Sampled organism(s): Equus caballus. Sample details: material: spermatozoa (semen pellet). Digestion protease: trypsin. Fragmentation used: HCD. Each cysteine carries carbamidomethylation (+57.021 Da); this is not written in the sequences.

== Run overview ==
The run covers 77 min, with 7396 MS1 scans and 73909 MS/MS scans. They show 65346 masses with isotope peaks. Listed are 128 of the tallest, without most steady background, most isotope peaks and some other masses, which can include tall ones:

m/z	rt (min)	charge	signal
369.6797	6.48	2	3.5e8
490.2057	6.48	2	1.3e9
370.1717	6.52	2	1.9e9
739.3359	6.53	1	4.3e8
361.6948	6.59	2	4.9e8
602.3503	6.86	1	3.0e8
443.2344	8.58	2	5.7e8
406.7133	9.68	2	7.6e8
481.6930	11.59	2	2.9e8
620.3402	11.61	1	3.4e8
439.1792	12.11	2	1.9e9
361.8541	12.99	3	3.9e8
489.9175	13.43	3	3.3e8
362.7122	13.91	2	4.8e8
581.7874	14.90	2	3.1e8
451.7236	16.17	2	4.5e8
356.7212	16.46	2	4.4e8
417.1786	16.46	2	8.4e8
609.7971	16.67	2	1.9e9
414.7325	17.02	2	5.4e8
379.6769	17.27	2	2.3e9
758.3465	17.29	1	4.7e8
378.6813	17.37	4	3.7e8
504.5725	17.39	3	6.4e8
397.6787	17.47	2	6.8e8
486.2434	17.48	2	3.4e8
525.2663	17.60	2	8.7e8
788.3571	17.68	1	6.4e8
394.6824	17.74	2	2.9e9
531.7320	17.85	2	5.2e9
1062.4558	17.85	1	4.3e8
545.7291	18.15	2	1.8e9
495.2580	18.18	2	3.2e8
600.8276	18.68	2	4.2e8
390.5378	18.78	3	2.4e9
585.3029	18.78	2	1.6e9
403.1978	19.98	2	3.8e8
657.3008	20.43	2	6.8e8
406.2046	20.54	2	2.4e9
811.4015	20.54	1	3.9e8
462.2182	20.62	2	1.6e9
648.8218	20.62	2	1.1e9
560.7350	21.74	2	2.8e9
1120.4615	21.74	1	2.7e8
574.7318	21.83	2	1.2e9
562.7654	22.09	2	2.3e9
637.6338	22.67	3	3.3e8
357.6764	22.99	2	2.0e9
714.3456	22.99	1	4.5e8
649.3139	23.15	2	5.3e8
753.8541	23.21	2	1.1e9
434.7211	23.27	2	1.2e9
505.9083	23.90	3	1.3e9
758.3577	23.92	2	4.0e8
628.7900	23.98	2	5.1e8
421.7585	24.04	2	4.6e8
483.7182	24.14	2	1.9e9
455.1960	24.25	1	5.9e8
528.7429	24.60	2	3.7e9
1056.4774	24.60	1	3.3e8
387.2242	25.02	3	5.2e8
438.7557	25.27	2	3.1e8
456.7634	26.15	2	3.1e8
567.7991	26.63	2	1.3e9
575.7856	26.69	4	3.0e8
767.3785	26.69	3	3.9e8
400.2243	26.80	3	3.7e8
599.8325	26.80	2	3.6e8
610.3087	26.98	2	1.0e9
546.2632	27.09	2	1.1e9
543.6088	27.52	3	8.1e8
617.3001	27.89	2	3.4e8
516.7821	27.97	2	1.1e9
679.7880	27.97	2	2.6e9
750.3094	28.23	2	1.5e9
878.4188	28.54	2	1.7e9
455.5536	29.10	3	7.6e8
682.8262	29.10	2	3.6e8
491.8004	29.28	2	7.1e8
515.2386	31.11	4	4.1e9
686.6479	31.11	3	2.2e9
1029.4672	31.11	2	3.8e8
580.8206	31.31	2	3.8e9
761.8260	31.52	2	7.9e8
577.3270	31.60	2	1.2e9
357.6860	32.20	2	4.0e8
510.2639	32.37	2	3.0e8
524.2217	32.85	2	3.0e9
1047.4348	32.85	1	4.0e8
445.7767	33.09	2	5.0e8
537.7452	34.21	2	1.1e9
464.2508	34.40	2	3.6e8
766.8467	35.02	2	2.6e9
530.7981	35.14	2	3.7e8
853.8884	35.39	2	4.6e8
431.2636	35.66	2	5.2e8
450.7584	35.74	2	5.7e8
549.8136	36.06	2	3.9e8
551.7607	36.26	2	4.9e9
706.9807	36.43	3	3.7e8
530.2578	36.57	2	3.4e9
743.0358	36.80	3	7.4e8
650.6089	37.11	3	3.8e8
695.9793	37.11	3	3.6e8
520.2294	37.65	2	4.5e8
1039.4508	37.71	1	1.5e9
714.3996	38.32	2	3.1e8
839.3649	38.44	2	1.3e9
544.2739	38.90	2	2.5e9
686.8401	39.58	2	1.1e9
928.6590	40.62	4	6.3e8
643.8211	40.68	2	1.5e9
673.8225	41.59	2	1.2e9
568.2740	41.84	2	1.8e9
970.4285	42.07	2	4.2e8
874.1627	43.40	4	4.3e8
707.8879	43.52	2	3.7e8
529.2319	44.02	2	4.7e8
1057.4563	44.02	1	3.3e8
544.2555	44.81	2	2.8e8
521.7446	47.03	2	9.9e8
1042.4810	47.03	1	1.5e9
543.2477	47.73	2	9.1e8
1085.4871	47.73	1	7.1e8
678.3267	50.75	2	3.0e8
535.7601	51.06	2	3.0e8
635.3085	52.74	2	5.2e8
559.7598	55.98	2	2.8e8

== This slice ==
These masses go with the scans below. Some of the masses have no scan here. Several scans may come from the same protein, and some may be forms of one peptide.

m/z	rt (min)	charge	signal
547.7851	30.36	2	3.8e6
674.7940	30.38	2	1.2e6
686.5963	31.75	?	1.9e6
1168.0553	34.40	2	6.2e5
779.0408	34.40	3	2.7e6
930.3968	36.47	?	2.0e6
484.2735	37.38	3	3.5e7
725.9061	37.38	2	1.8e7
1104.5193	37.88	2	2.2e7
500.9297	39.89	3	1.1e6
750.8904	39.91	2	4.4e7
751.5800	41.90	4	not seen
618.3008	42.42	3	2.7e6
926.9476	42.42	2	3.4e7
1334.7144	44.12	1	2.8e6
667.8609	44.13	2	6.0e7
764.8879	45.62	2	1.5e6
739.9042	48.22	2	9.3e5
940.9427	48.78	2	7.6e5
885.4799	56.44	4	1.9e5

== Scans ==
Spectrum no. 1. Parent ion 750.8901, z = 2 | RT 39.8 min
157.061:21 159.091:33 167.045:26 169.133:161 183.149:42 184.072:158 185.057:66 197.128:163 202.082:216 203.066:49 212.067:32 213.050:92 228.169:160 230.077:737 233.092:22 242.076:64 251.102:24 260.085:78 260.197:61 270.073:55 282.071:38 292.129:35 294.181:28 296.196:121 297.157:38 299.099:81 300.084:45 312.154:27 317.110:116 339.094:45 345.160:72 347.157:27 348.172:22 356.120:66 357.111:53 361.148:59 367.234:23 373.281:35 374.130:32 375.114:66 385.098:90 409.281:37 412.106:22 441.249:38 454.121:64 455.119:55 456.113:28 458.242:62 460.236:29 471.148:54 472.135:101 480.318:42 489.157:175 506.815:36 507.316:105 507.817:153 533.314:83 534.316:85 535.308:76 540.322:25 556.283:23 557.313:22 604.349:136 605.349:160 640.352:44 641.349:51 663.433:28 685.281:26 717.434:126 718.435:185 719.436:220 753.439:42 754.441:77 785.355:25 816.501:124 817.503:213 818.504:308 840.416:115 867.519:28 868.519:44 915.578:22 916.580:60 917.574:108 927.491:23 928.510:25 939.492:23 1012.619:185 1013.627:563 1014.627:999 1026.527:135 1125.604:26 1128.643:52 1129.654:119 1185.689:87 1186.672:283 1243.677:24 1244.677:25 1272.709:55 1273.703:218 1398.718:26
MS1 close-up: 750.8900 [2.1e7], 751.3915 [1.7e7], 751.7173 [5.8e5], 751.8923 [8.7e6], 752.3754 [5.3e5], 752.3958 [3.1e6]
Ion assignments:
- 260.20: y2 +IK
- 373.28: y3 +L
- 533.31: y4 +C
- 604.35: y5 +A
- 717.43: y6 +I
- 816.50: y7 +V
- 915.58: y8 +V
- 1012.62: y9 +P
- 506.82: y9(2+)
- 230.08: b2 +ND
- 317.11: b3 +S
- 374.13: b4 +G
- 489.16: b5 +D
- 685.28: b7 +PV
- 212.07: b2-H2O
- 213.05: b2-NH3
- 299.10: b3-H2O
- 300.08: b3-NH3
- 356.12: b4-H2O
- 471.15: b5-H2O
- 472.14: b5-NH3
- 202.08: a2
- 242.08: int. DSG-H2O
- 260.09: int. DSG
- 296.20: int. PVV
- 312.15: int. DPV
- 345.16: int. IAC
- 375.11: int. DSGD
- 409.28: int. PVVI
- 458.24: int. IACL
- 480.32: int. PVVIA
- 640.35: int. PVVIAC
Putative IDs:
1. NDSGDPVVIACLIK [0.99]

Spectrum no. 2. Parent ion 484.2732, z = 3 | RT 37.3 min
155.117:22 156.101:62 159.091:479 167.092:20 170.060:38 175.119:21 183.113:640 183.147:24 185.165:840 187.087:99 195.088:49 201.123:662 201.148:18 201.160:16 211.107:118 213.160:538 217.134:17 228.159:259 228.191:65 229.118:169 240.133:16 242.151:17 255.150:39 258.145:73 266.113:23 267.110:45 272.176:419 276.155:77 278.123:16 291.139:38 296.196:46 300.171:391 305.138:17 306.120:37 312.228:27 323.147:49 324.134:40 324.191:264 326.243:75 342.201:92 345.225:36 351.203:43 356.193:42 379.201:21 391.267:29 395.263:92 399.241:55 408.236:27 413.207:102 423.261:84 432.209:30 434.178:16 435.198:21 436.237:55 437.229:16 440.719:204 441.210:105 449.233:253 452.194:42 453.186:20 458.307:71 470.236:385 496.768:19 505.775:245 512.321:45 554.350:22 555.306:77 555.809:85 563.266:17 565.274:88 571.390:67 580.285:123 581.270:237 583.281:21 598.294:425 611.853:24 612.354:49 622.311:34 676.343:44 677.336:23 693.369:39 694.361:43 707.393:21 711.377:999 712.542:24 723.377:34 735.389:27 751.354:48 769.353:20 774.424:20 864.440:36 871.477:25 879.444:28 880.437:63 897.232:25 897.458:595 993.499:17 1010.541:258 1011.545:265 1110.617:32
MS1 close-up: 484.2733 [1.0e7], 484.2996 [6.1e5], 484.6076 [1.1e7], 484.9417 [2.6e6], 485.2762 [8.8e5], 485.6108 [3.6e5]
Ion assignments:
- 276.16: y2 +EK
- 470.24: y4 +GH
- 598.29: y5 +Q
- 711.38: y6 +L
- 356.19: y6(2+)
- 897.46: y7 +W
- 449.23: y7(2+)
- 1010.54: y8 +L
- 505.78: y8(2+)
- 555.31: y9(2+) +V
- 611.85: y10(2+) +L
- 408.24: y10(3+)
- 229.12: b2 +EV
- 342.20: b3 +L
- 554.35: b5 +VL
- 258.15: y2-H2O
- 580.29: y5-H2O
- 581.27: y5-NH3
- 291.14: y5-NH3(2+)
- 693.37: y6-H2O
- 879.44: y7-H2O
- 880.44: y7-NH3
- 440.72: y7-NH3(2+)
- 496.77: y8-H2O(2+)
- 211.11: b2-H2O
- 324.19: b3-H2O
- 423.26: b4-H2O
- 201.12: a2
- 167.09: int. GH-CO
- 185.17: int. VL-CO
- 195.09: int. GH
- 213.16: int. VL
- 242.15: int. LQ
- 267.11: int. HE
- 272.18: int. LW-CO
- 300.17: int. LW
- 312.23: int. VLV
- 323.15: int. QGH
- 326.24: int. LVL
- 399.24: int. VLW
- 512.32: int. LVLW
- 159.09: immonium W
- 555.81: y9(2+) 13C
- 1011.55: y8 13C
Putative IDs:
1. EVLVLWLQGHEK [0.99]

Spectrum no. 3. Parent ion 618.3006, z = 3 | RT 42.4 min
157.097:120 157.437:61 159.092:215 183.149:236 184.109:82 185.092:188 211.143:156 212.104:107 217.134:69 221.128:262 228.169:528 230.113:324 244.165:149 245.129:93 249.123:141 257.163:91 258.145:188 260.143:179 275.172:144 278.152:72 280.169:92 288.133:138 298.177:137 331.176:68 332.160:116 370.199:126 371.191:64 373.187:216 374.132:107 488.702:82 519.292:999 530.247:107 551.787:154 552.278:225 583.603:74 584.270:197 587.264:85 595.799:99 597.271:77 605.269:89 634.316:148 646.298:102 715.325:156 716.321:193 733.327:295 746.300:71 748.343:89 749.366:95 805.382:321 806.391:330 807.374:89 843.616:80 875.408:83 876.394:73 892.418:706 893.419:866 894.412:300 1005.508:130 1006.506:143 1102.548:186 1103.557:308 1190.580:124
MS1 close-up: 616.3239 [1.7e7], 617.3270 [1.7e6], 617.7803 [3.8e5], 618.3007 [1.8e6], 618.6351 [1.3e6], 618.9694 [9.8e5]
Ion assignments:
- 275.17: y2 +QK
- 519.29: y4 +PF
- 634.32: y5 +D
- 805.38: y7 +GN
- 892.42: y8 +S
- 1005.51: y9 +L
- 1102.55: y10 +P
- 551.79: y10(2+)
- 230.11: b3 +GAT
- 257.16: y2-H2O
- 258.15: y2-NH3
- 212.10: b3-H2O
- 646.30: b6-H2O
- 733.33: b7-H2O
- 298.18: int. SPL
- 373.19: int. PFQ
- 374.13: int. SGND
- 584.27: int. PLSGND
- 159.09: immonium W
- 806.39: y7 13C
- 1006.51: y9 13C
Putative IDs:
1. GATFTWSPLSGNDPFQK [0.99]

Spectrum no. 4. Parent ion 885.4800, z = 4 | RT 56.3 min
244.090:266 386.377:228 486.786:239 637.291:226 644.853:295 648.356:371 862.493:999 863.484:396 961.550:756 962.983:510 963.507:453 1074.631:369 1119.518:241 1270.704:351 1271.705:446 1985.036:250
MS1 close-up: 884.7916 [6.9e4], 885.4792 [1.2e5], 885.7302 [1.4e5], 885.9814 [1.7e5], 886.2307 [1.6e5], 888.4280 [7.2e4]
Ion assignments:
- 648.36: y5
- 862.49: y7 +TL
- 961.55: y8 +V
- 1074.63: y9 +L
- 644.85: b11(2+)
- 962.98: b17(2+)
- 863.48: y15-H2O(2+)
- 1270.70: b11-H2O
- 244.09: int. NE
- 1271.71: b11-H2O 13C
Putative IDs:
1. EPLFQPQVHVLPPPSEELALNELVTLTCLVR [0.60]

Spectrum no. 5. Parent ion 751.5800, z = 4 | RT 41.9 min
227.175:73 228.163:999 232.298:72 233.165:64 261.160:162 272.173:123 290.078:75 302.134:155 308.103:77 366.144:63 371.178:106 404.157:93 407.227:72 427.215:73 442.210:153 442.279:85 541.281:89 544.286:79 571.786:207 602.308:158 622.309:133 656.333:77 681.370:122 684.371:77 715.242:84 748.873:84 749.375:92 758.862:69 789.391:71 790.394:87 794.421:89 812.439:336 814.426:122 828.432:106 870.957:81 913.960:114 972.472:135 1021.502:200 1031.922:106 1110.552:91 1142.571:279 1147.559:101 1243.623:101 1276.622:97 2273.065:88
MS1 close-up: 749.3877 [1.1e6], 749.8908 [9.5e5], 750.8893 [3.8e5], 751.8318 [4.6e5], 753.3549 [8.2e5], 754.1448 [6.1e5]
Ion assignments:
- 272.17: y2 +PR
- 442.28: y4 +GL
- 602.31: y5 +C
- 812.44: y7 +PL
- 972.47: y8 +C
- 1031.92: y17(2+)
- 302.13: b3 +SVD
Putative IDs:
1. SVDVPCIAVPECCPASCECPLCGLPR [0.90]

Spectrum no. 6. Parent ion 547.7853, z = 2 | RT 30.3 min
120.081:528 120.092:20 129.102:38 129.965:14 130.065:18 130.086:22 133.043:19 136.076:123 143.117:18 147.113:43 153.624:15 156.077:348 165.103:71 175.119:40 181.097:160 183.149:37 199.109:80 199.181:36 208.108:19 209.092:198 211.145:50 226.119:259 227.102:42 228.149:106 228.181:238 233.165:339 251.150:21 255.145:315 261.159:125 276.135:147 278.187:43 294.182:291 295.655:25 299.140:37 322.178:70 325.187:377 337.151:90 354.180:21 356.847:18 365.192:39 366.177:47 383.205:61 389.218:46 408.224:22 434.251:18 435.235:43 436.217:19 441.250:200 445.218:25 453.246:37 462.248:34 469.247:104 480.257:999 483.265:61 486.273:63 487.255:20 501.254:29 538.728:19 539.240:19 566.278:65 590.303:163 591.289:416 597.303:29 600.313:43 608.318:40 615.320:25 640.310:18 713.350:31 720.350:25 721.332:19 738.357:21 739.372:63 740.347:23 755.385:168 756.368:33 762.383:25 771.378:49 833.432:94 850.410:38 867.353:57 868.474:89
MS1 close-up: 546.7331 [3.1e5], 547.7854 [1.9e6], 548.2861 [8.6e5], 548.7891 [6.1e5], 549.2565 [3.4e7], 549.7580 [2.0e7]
Ion assignments:
- 156.08: y1 +H
- 255.15: y2 +V
- 383.21: y3 +Q
- 480.26: y4 +P
- 608.32: y5 +Q
- 755.39: y6 +F
- 868.47: y7 +L
- 483.27: y8(2+) +P
- 227.10: b2 +EP
- 487.26: b4 +LF
- 615.32: b5 +Q
- 365.19: y3-H2O
- 366.18: y3-NH3
- 462.25: y4-H2O
- 591.29: y5-NH3
- 738.36: y6-NH3
- 209.09: b2-H2O
- 322.18: b3-H2O
- 469.25: b4-H2O
- 597.30: b5-H2O
- 199.11: a2
- 183.15: int. PL-CO
- 211.15: int. PL
- 226.12: int. QP
- 233.17: int. LF-CO
- 261.16: int. LF
- 276.14: int. FQ
- 325.19: int. PQV
- 354.18: int. QPQ
- 389.22: int. LFQ
- 453.25: int. QPQV
- 486.27: int. PLFQ
- 120.08: immonium F
Putative IDs:
1. EPLFQPQVH [0.99]

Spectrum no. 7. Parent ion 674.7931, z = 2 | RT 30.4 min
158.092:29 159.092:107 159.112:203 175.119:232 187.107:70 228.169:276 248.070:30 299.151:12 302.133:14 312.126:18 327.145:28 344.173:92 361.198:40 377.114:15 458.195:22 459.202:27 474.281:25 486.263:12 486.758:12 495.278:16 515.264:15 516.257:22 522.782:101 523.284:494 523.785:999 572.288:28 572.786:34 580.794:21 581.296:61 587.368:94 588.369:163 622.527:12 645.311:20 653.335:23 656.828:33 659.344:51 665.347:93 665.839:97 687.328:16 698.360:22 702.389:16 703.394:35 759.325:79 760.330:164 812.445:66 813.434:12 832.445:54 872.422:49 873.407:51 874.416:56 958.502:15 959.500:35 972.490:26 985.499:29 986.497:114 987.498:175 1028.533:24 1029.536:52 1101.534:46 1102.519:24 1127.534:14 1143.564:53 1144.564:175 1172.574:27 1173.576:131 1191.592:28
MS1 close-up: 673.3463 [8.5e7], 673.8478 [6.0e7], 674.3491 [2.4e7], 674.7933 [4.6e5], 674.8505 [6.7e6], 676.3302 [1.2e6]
Ion assignments: no assignments
Putative IDs: unidentified

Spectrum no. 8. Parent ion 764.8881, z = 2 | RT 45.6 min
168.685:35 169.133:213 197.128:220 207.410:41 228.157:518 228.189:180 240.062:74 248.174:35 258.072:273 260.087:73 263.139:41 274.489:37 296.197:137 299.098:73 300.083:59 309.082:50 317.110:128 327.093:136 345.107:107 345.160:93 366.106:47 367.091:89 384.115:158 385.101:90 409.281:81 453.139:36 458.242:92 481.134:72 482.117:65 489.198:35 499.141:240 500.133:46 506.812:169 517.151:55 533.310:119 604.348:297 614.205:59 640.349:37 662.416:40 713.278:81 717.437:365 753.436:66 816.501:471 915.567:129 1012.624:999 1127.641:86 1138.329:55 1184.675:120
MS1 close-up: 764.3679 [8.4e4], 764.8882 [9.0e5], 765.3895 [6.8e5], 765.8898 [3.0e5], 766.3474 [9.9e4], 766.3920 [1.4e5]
Relative to scan 1, this peptide measures about 28.00 Da heavier. Recurring here: that scan's y4, y5, y6, y7, y8, y9 and y9(2+). Shifted by that mass: scan 1's b2 to 258.07, b3 to 345.11, b5 to 517.15, b7 to 713.28.
Ion assignments:
- 533.31: y4
- 604.35: y5 +A
- 717.44: y6 +I
- 816.50: y7 +V
- 915.57: y8 +V
- 1012.62: y9 +P
- 506.81: y9(2+)
- 1127.64: y10 +D
- 1184.68: y11 +G
- 258.07: b2 +(+27.99)-ND
- 345.11: b3 +S
- 517.15: b5 +GD
- 614.21: b6 +P
- 713.28: b7 +V
- 240.06: b2-H2O
- 327.09: b3-H2O
- 384.12: b4-H2O
- 385.10: b4-NH3
- 499.14: b5-H2O
- 500.13: b5-NH3
- 317.11: a3
- 169.13: int. PV-CO
- 197.13: int. PV
- 260.09: int. DSG
- 296.20: int. PVV
- 345.16: int. IAC
- 409.28: int. PVVI
- 458.24: int. IACL
- 640.35: int. PVVIAC
Putative IDs:
1. (+27.99)-NDSGDPVVIACLIK [0.85]

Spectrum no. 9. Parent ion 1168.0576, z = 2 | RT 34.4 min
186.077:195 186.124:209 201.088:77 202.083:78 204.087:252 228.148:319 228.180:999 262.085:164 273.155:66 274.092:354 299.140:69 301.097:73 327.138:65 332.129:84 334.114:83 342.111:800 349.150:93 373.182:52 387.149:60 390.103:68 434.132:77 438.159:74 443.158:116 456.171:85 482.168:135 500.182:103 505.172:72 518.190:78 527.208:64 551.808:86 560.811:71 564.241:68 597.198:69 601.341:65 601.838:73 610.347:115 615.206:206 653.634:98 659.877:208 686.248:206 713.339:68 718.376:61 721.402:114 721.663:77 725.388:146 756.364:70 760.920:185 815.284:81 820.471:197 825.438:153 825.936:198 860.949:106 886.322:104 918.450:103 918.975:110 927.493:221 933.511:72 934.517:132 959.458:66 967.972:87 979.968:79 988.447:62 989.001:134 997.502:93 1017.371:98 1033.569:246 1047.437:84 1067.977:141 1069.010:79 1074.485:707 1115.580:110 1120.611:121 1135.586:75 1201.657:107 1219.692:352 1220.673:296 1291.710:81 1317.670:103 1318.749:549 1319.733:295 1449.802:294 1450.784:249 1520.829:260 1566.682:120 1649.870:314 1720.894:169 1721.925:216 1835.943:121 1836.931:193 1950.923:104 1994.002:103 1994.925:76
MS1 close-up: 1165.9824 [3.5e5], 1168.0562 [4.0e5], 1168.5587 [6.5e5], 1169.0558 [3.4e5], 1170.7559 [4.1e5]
Ion assignments:
- 342.11: y2 +CY
- 443.16: y3 +T
- 500.18: y4 +G
- 615.21: y5 +D
- 686.25: y6 +A
- 815.28: y7 +E
- 886.32: y8 +A
- 1017.37: y9 +M
- 1067.98: y20(2+)
- 721.40: b7
- 820.47: b8 +V
- 934.52: b9 +N
- 1033.57: b10 +V
- 1120.61: b11 +S
- 560.81: b11(2+)
- 1219.69: b12 +V
- 610.35: b12(2+)
- 1318.75: b13 +V
- 659.88: b13(2+)
- 1449.80: b14 +M
- 725.39: b14(2+)
- 1520.83: b15 +A
- 760.92: b15(2+)
- 1649.87: b16 +E
- 825.44: b16(2+)
- 1720.89: b17 +A
- 860.95: b17(2+)
- 1835.94: b18 +D
- 1994.00: b20 +GT
- 997.50: b20(2+)
- 482.17: y4-H2O
- 597.20: y5-H2O
- 551.81: b11-H2O(2+)
- 1201.66: b12-H2O
- 601.34: b12-H2O(2+)
- 601.84: b12-NH3(2+)
- 989.00: b20-NH3(2+)
- 1069.01: b21-NH3(2+)
- 186.12: int. GK
- 201.09: int. AE
- 262.09: int. TC
- 273.16: int. SGK
- 332.13: int. MAE
- 387.15: int. AEAD
- 434.13: int. DGTC
- 825.94: b16(2+) 13C
- 1836.93: b18 13C
Putative IDs:
1. LSGKPTHVNVSVVMAEADGTCY [0.99]

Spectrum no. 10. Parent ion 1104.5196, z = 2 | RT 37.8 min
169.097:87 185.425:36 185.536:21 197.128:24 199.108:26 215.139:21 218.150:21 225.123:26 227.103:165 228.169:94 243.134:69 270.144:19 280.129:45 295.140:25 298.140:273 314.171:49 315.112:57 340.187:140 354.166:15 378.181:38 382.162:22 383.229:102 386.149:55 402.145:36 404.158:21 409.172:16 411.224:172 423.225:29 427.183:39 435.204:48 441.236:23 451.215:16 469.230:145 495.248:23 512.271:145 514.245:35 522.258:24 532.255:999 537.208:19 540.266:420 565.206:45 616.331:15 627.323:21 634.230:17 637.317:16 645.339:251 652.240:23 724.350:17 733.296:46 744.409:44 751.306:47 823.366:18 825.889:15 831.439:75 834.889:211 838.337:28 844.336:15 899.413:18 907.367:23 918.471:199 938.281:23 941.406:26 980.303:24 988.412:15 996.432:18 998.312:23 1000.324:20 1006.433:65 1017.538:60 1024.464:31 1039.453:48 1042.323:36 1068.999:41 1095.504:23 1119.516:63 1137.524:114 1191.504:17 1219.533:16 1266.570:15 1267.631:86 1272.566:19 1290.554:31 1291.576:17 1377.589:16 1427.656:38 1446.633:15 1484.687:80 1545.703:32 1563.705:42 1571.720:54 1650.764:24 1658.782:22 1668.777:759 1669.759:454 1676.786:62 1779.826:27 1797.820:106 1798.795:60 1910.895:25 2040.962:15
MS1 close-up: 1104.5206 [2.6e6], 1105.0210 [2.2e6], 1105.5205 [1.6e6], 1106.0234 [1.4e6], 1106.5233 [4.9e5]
Ion assignments:
- 218.15: y2 +AK
- 378.18: y3 +C
- 435.20: y4 +G
- 532.26: y5 +P
- 645.34: y6 +L
- 744.41: y7 +V
- 831.44: y8 +S
- 918.47: y9 +S
- 1017.54: y10 +V
- 1267.63: y12 +YS
- 1427.66: y13 +C
- 1484.69: y14 +G
- 1571.72: y15 +S
- 1668.78: y16 +P
- 834.89: y16(2+)
- 1797.82: y17 +E
- 899.41: y17(2+)
- 1910.90: y18 +L
- 1069.00: y20(2+) +PE
- 169.10: b2 +AP
- 298.14: b3 +E
- 411.22: b4 +L
- 540.27: b5 +E
- 637.32: b6 +P
- 724.35: b7 +S
- 941.41: b9 +GC
- 1191.50: b11 +YS
- 1290.55: b12 +V
- 1377.59: b13 +S
- 1563.71: b15 +SV
- 1676.79: b16 +L
- 1650.76: y16-H2O
- 825.89: y16-H2O(2+)
- 280.13: b3-H2O
- 522.26: b5-H2O
- 1272.57: b12-H2O
- 1446.63: b14-H2O
- 1545.70: b15-H2O
- 1658.78: b16-H2O
- 270.14: a3
- 383.23: a4
- 512.27: a5
- 1095.50: precursor-H2O(2+)
- 199.11: int. PE-CO
- 215.14: int. EL-CO
- 225.12: int. EL-H2O
- 227.10: int. PE
- 243.13: int. EL
- 315.11: int. PGC
- 340.19: int. PEL
- 386.15: int. PGCA
- 402.15: int. PSGC
- 469.23: int. PELE
- 565.21: int. PSGCY
- 652.24: int. PSGCYS
Putative IDs:
1. APELEPSGCYSVSSVLPGCAK [0.99]

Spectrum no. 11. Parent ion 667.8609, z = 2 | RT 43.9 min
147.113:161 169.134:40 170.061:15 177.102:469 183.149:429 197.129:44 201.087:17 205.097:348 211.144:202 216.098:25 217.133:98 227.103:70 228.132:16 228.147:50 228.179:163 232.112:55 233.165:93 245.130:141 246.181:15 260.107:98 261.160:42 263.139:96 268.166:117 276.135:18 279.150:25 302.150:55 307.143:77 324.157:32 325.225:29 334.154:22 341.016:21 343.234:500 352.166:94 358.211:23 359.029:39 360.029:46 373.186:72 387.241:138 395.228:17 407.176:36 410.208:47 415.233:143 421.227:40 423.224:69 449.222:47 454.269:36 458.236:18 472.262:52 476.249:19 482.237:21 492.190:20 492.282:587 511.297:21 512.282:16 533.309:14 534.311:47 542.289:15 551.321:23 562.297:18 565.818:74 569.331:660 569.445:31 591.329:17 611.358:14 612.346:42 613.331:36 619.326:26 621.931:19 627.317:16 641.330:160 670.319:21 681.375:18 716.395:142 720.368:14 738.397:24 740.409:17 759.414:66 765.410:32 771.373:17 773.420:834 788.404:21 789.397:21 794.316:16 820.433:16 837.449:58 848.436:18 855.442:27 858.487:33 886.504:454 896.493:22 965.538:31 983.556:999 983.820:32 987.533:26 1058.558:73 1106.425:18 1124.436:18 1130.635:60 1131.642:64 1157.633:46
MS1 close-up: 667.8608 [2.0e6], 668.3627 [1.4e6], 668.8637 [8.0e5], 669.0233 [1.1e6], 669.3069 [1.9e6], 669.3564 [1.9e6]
Ion assignments:
- 147.11: y1 +K
- 246.18: y2 +V
- 343.23: y3 +P
- 569.33: y5 +PE
- 716.40: y6 +F
- 773.42: y7 +G
- 886.50: y8 +L
- 983.56: y9 +P
- 492.28: y9(2+)
- 1130.64: y10 +F
- 565.82: y10(2+)
- 205.10: b2 +GF
- 352.17: b3 +F
- 449.22: b4 +P
- 562.30: b5 +L
- 619.33: b6 +G
- 325.23: y3-H2O
- 454.27: y4-H2O
- 551.32: y5-H2O
- 965.54: y9-H2O
- 334.15: b3-H2O
- 177.10: a2
- 421.23: a4
- 534.31: a5
- 591.33: a6
- 169.13: int. PV-CO
- 183.15: int. PL-CO
- 197.13: int. PV
- 211.14: int. PL
- 217.13: int. FP-CO
- 227.10: int. PE
- 245.13: int. FP
- 268.17: int. PLG
- 302.15: int. GFP
- 324.16: int. PEP
- 358.21: int. FPL
- 415.23: int. FPLG
- 423.22: int. PEPV
- 641.33: int. PLGFPE
- 1131.64: y10 13C
Putative IDs:
1. GFFPLGFPEPVK [0.99]

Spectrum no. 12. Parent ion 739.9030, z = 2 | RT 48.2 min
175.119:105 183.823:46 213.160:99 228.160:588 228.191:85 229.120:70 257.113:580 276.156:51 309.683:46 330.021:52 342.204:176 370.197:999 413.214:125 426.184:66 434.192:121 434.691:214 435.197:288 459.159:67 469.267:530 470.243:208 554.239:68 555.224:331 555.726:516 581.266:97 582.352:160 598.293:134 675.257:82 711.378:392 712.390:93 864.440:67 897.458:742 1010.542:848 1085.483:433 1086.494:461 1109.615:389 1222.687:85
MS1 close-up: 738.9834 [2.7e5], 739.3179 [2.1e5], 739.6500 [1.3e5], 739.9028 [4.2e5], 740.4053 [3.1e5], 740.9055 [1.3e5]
Compared with scan 2, the neutral mass is about 27.99 Da heavier. Shared peaks include scan 2's y2, y5, y6, y7 and y8. Shifted by that mass: that scan's b2 to 257.11, b3 to 370.20, b5 to 582.35.
Ion assignments:
- 276.16: y2 +EK
- 413.21: y3 +H
- 598.29: y5 +QG
- 711.38: y6 +L
- 897.46: y7 +W
- 1010.54: y8 +L
- 1109.62: y9 +V
- 1222.69: y10 +L
- 257.11: b2 +(+27.99)-EV
- 370.20: b3 +L
- 469.27: b4 +V
- 582.35: b5 +L
- 581.27: y5-NH3
- 229.12: a2
- 342.20: a3
- 213.16: int. VL
Putative IDs:
1. (+27.99)-EVLVLWLQGHEK [0.90]

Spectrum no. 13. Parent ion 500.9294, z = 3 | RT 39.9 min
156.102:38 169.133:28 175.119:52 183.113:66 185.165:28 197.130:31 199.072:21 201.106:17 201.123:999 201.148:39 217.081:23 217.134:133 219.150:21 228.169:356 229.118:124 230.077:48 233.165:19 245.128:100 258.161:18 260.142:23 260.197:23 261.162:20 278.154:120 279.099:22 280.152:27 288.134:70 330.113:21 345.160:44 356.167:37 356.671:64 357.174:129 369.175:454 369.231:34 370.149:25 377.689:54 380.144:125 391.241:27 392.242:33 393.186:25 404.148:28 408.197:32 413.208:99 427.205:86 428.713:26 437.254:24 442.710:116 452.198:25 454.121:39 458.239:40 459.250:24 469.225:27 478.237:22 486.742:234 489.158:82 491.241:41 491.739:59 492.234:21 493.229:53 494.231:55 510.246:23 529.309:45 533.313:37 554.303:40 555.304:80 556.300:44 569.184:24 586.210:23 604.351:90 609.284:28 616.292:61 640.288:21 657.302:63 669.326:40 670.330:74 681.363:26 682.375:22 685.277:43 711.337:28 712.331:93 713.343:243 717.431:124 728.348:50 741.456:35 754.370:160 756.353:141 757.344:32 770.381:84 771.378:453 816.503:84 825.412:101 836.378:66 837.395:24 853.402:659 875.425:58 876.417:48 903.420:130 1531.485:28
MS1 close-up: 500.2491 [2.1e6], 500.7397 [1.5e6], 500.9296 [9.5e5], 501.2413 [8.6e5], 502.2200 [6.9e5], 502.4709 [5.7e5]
The same neutral mass as scan 1, in a different charge state and at about the same time. The peaks in common include that scan's b2, b5, b7, y2, y4, y5, y6 and y7.
Ion assignments:
- 260.20: y2 +IK
- 533.31: y4 +CL
- 604.35: y5 +A
- 717.43: y6 +I
- 816.50: y7 +V
- 230.08: b2 +ND
- 489.16: b5 +SGD
- 586.21: b6 +P
- 685.28: b7 +V
- 569.18: b6-NH3
Putative IDs:
1. NDSGDPVVIACLIK [0.90]

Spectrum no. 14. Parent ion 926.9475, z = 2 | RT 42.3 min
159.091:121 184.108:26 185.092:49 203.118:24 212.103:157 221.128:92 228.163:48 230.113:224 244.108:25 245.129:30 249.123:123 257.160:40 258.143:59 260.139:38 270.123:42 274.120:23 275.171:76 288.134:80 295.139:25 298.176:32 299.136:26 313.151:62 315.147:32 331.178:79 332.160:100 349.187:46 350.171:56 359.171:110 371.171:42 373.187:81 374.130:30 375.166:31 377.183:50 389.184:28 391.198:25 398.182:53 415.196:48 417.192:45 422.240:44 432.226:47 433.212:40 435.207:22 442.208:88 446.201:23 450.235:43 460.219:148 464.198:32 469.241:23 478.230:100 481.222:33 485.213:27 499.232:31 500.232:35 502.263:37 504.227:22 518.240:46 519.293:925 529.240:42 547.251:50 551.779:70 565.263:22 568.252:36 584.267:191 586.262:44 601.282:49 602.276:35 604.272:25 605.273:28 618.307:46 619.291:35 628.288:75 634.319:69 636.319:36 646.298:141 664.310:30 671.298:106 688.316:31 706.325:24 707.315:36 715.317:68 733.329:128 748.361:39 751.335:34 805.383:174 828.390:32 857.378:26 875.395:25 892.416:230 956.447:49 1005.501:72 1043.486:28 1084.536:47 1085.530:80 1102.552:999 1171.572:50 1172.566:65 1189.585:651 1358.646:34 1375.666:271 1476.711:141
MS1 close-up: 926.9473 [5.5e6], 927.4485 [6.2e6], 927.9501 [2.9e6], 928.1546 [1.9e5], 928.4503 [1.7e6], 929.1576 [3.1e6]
The same neutral mass as scan 3, in a different charge state and at about the same time. The peaks in common include scan 3's y2, y4, y5, y7, y8, y9, y10 and y10(2+).
Ion assignments:
- 275.17: y2 +QK
- 422.24: y3 +F
- 519.29: y4 +P
- 634.32: y5 +D
- 748.36: y6 +N
- 805.38: y7 +G
- 892.42: y8 +S
- 1005.50: y9 +L
- 1102.55: y10 +P
- 551.78: y10(2+)
- 1189.59: y11 +S
- 1375.67: y12 +W
- 1476.71: y13 +T
- 230.11: b3 +GAT
- 377.18: b4 +F
- 478.23: b5 +T
- 664.31: b6 +W
- 751.34: b7 +S
- 257.16: y2-H2O
- 258.14: y2-NH3
- 502.26: y4-NH3
- 875.40: y8-NH3
- 1084.54: y10-H2O
- 1085.53: y10-NH3
- 1171.57: y11-H2O
- 1172.57: y11-NH3
- 1358.65: y12-NH3
- 212.10: b3-H2O
- 359.17: b4-H2O
- 460.22: b5-H2O
- 646.30: b6-H2O
- 733.33: b7-H2O
- 349.19: a4
- 450.24: a5
- 636.32: a6
- 185.09: int. SP
- 221.13: int. TF-CO
- 245.13: int. PF
- 249.12: int. TF
- 260.14: int. TW-CO
- 270.12: int. TW-H2O
- 274.12: int. WS
- 288.13: int. TW
- 298.18: int. SPL
- 332.16: int. TFT-H2O
- 350.17: int. TFT
- 371.17: int. WSP
- 373.19: int. PFQ
- 374.13: int. SGND
- 375.17: int. TWS
- 469.24: int. PLSGN
- 584.27: int. PLSGND
- 159.09: immonium W
Putative IDs:
1. GATFTWSPLSGNDPFQK [0.99]

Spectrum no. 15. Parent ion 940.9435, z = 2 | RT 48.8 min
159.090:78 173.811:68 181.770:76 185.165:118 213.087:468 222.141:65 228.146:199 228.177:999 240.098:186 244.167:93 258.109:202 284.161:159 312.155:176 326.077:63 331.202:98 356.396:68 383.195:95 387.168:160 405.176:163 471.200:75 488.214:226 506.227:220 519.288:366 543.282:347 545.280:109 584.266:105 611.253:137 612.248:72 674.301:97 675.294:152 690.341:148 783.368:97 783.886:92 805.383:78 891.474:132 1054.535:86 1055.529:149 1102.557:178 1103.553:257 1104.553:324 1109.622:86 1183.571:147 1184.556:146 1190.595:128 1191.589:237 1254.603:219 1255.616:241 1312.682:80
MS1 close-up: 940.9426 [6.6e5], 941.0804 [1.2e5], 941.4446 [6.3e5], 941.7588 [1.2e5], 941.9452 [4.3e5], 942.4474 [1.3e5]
Ion assignments:
- 519.29: y4
- 805.38: y7 +GND
- 1102.56: y10 +PLS
- 258.11: b3 +(+27.99)-GAT
- 405.18: b4 +F
- 506.23: b5 +T
- 240.10: b3-H2O
- 387.17: b4-H2O
- 488.21: b5-H2O
- 674.30: b6-H2O
- 584.27: int. PLSGND
- 159.09: immonium W
Putative IDs:
1. (+27.99)-GATFTWSPLSGNDPFQK [0.35]

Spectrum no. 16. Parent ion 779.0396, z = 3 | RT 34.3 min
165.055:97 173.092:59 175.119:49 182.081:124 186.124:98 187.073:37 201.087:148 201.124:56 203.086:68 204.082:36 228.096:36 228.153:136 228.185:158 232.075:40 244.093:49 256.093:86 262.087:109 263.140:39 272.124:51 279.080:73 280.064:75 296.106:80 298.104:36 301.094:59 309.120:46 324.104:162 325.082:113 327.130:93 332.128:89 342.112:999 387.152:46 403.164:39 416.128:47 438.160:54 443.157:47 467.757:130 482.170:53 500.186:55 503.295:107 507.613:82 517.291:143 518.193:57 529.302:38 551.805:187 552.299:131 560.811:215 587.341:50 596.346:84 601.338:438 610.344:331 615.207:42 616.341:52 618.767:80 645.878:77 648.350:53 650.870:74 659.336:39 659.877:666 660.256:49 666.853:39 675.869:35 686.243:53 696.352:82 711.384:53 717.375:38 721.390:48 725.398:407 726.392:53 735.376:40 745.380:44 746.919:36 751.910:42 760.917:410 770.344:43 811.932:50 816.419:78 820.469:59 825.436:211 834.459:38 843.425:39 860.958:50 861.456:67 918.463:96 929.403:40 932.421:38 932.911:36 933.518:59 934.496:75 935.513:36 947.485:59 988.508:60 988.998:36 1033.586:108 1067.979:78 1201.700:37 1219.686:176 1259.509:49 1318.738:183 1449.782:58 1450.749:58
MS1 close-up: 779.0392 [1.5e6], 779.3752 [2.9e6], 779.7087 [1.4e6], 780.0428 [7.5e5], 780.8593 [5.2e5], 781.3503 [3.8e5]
The same neutral mass as scan 9, in a different charge state and at about the same time. The peaks in common include that scan's b16(2+), b17(2+), y2, y3, y4, y5, y6 and y20(2+).
Ion assignments:
- 182.08: y1 +Y
- 342.11: y2 +C
- 443.16: y3 +T
- 500.19: y4 +G
- 615.21: y5 +D
- 686.24: y6 +A
- 1067.98: y20(2+)
- 201.12: b2 +LS
- 721.39: b7
- 820.47: b8 +V
- 934.50: b9 +N
- 467.76: b9(2+)
- 1033.59: b10 +V
- 517.29: b10(2+)
- 560.81: b11(2+) +S
- 1219.69: b12 +V
- 610.34: b12(2+)
- 1318.74: b13 +V
- 659.88: b13(2+)
- 1449.78: b14 +M
- 725.40: b14(2+)
- 760.92: b15(2+) +A
- 825.44: b16(2+) +E
- 860.96: b17(2+) +A
- 918.46: b18(2+) +D
- 482.17: y4-H2O
- 551.81: b11-H2O(2+)
- 552.30: b11-NH3(2+)
- 601.34: b12-H2O(2+)
- 650.87: b13-H2O(2+)
- 751.91: b15-H2O(2+)
- 816.42: b16-H2O(2+)
- 988.51: b20-H2O(2+)
- 989.00: b20-NH3(2+)
- 173.09: int. AE-CO
- 186.12: int. GK
- 201.09: int. AE
- 203.09: int. MA
- 244.09: int. ADG
- 262.09: int. TC
- 272.12: int. AEA
- 332.13: int. MAE
- 387.15: int. AEAD
- 403.16: int. MAEA
- 648.35: int. PTHVNV
- 861.46: b17(2+) 13C
Putative IDs:
1. LSGKPTHVNVSVVMAEADGTCY [0.99]

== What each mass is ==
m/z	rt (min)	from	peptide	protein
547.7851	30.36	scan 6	EPLFQPQVH	Ig-like domain-containing protein (H9GZV1)
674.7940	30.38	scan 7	not assigned	-
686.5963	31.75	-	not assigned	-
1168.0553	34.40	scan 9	LSGKPTHVNVSVVMAEADGTCY	Ig-like domain-containing protein (H9GZV1)
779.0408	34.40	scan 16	LSGKPTHVNVSVVMAEADGTCY	Ig-like domain-containing protein (H9GZV1)
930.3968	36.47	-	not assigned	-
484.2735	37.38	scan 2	EVLVLWLQGHEK	Ig-like domain-containing protein (H9GZV1)
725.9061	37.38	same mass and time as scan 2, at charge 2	EVLVLWLQGHEK	Ig-like domain-containing protein (H9GZV1)
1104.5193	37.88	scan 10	APELEPSGCYSVSSVLPGCAK	Ig-like domain-containing protein (H9GZV1)
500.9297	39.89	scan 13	NDSGDPVVIACLIK	Ig-like domain-containing protein (H9GZV1)
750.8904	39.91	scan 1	NDSGDPVVIACLIK	Ig-like domain-containing protein (H9GZV1)
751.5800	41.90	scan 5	SVDVPCIAVPECCPASCECPLCGLPR	a variant or close relative of Ig-like domain-containing protein (H9GZV1)
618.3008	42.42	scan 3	GATFTWSPLSGNDPFQK	Ig-like domain-containing protein (H9GZV1)
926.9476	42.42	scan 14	GATFTWSPLSGNDPFQK	Ig-like domain-containing protein (H9GZV1)
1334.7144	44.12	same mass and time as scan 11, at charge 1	GFFPLGFPEPVK	Ig-like domain-containing protein (H9GZV1)
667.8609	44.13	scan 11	GFFPLGFPEPVK	Ig-like domain-containing protein (H9GZV1)
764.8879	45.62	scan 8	(+27.99)-NDSGDPVVIACLIK	Ig-like domain-containing protein (H9GZV1)
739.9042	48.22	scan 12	(+27.99)-EVLVLWLQGHEK	Ig-like domain-containing protein (H9GZV1)
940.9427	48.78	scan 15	(+27.99)-GATFTWSPLSGNDPFQK (only a guess)	Ig-like domain-containing protein (H9GZV1), if the peptide is right
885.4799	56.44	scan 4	EPLFQPQVHVLPPPSEELALNELVTLTCLVR (uncertain)	Ig-like domain-containing protein (H9GZV1), if the peptide is right

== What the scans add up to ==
- Scans 1, 2, 3, 5, 6, 8, 9, 10, 11, 12, 13, 14 and 16: 8 peptides of Ig-like domain-containing protein (H9GZV1) or of its close relatives. Scans 4 and 15 may belong here too.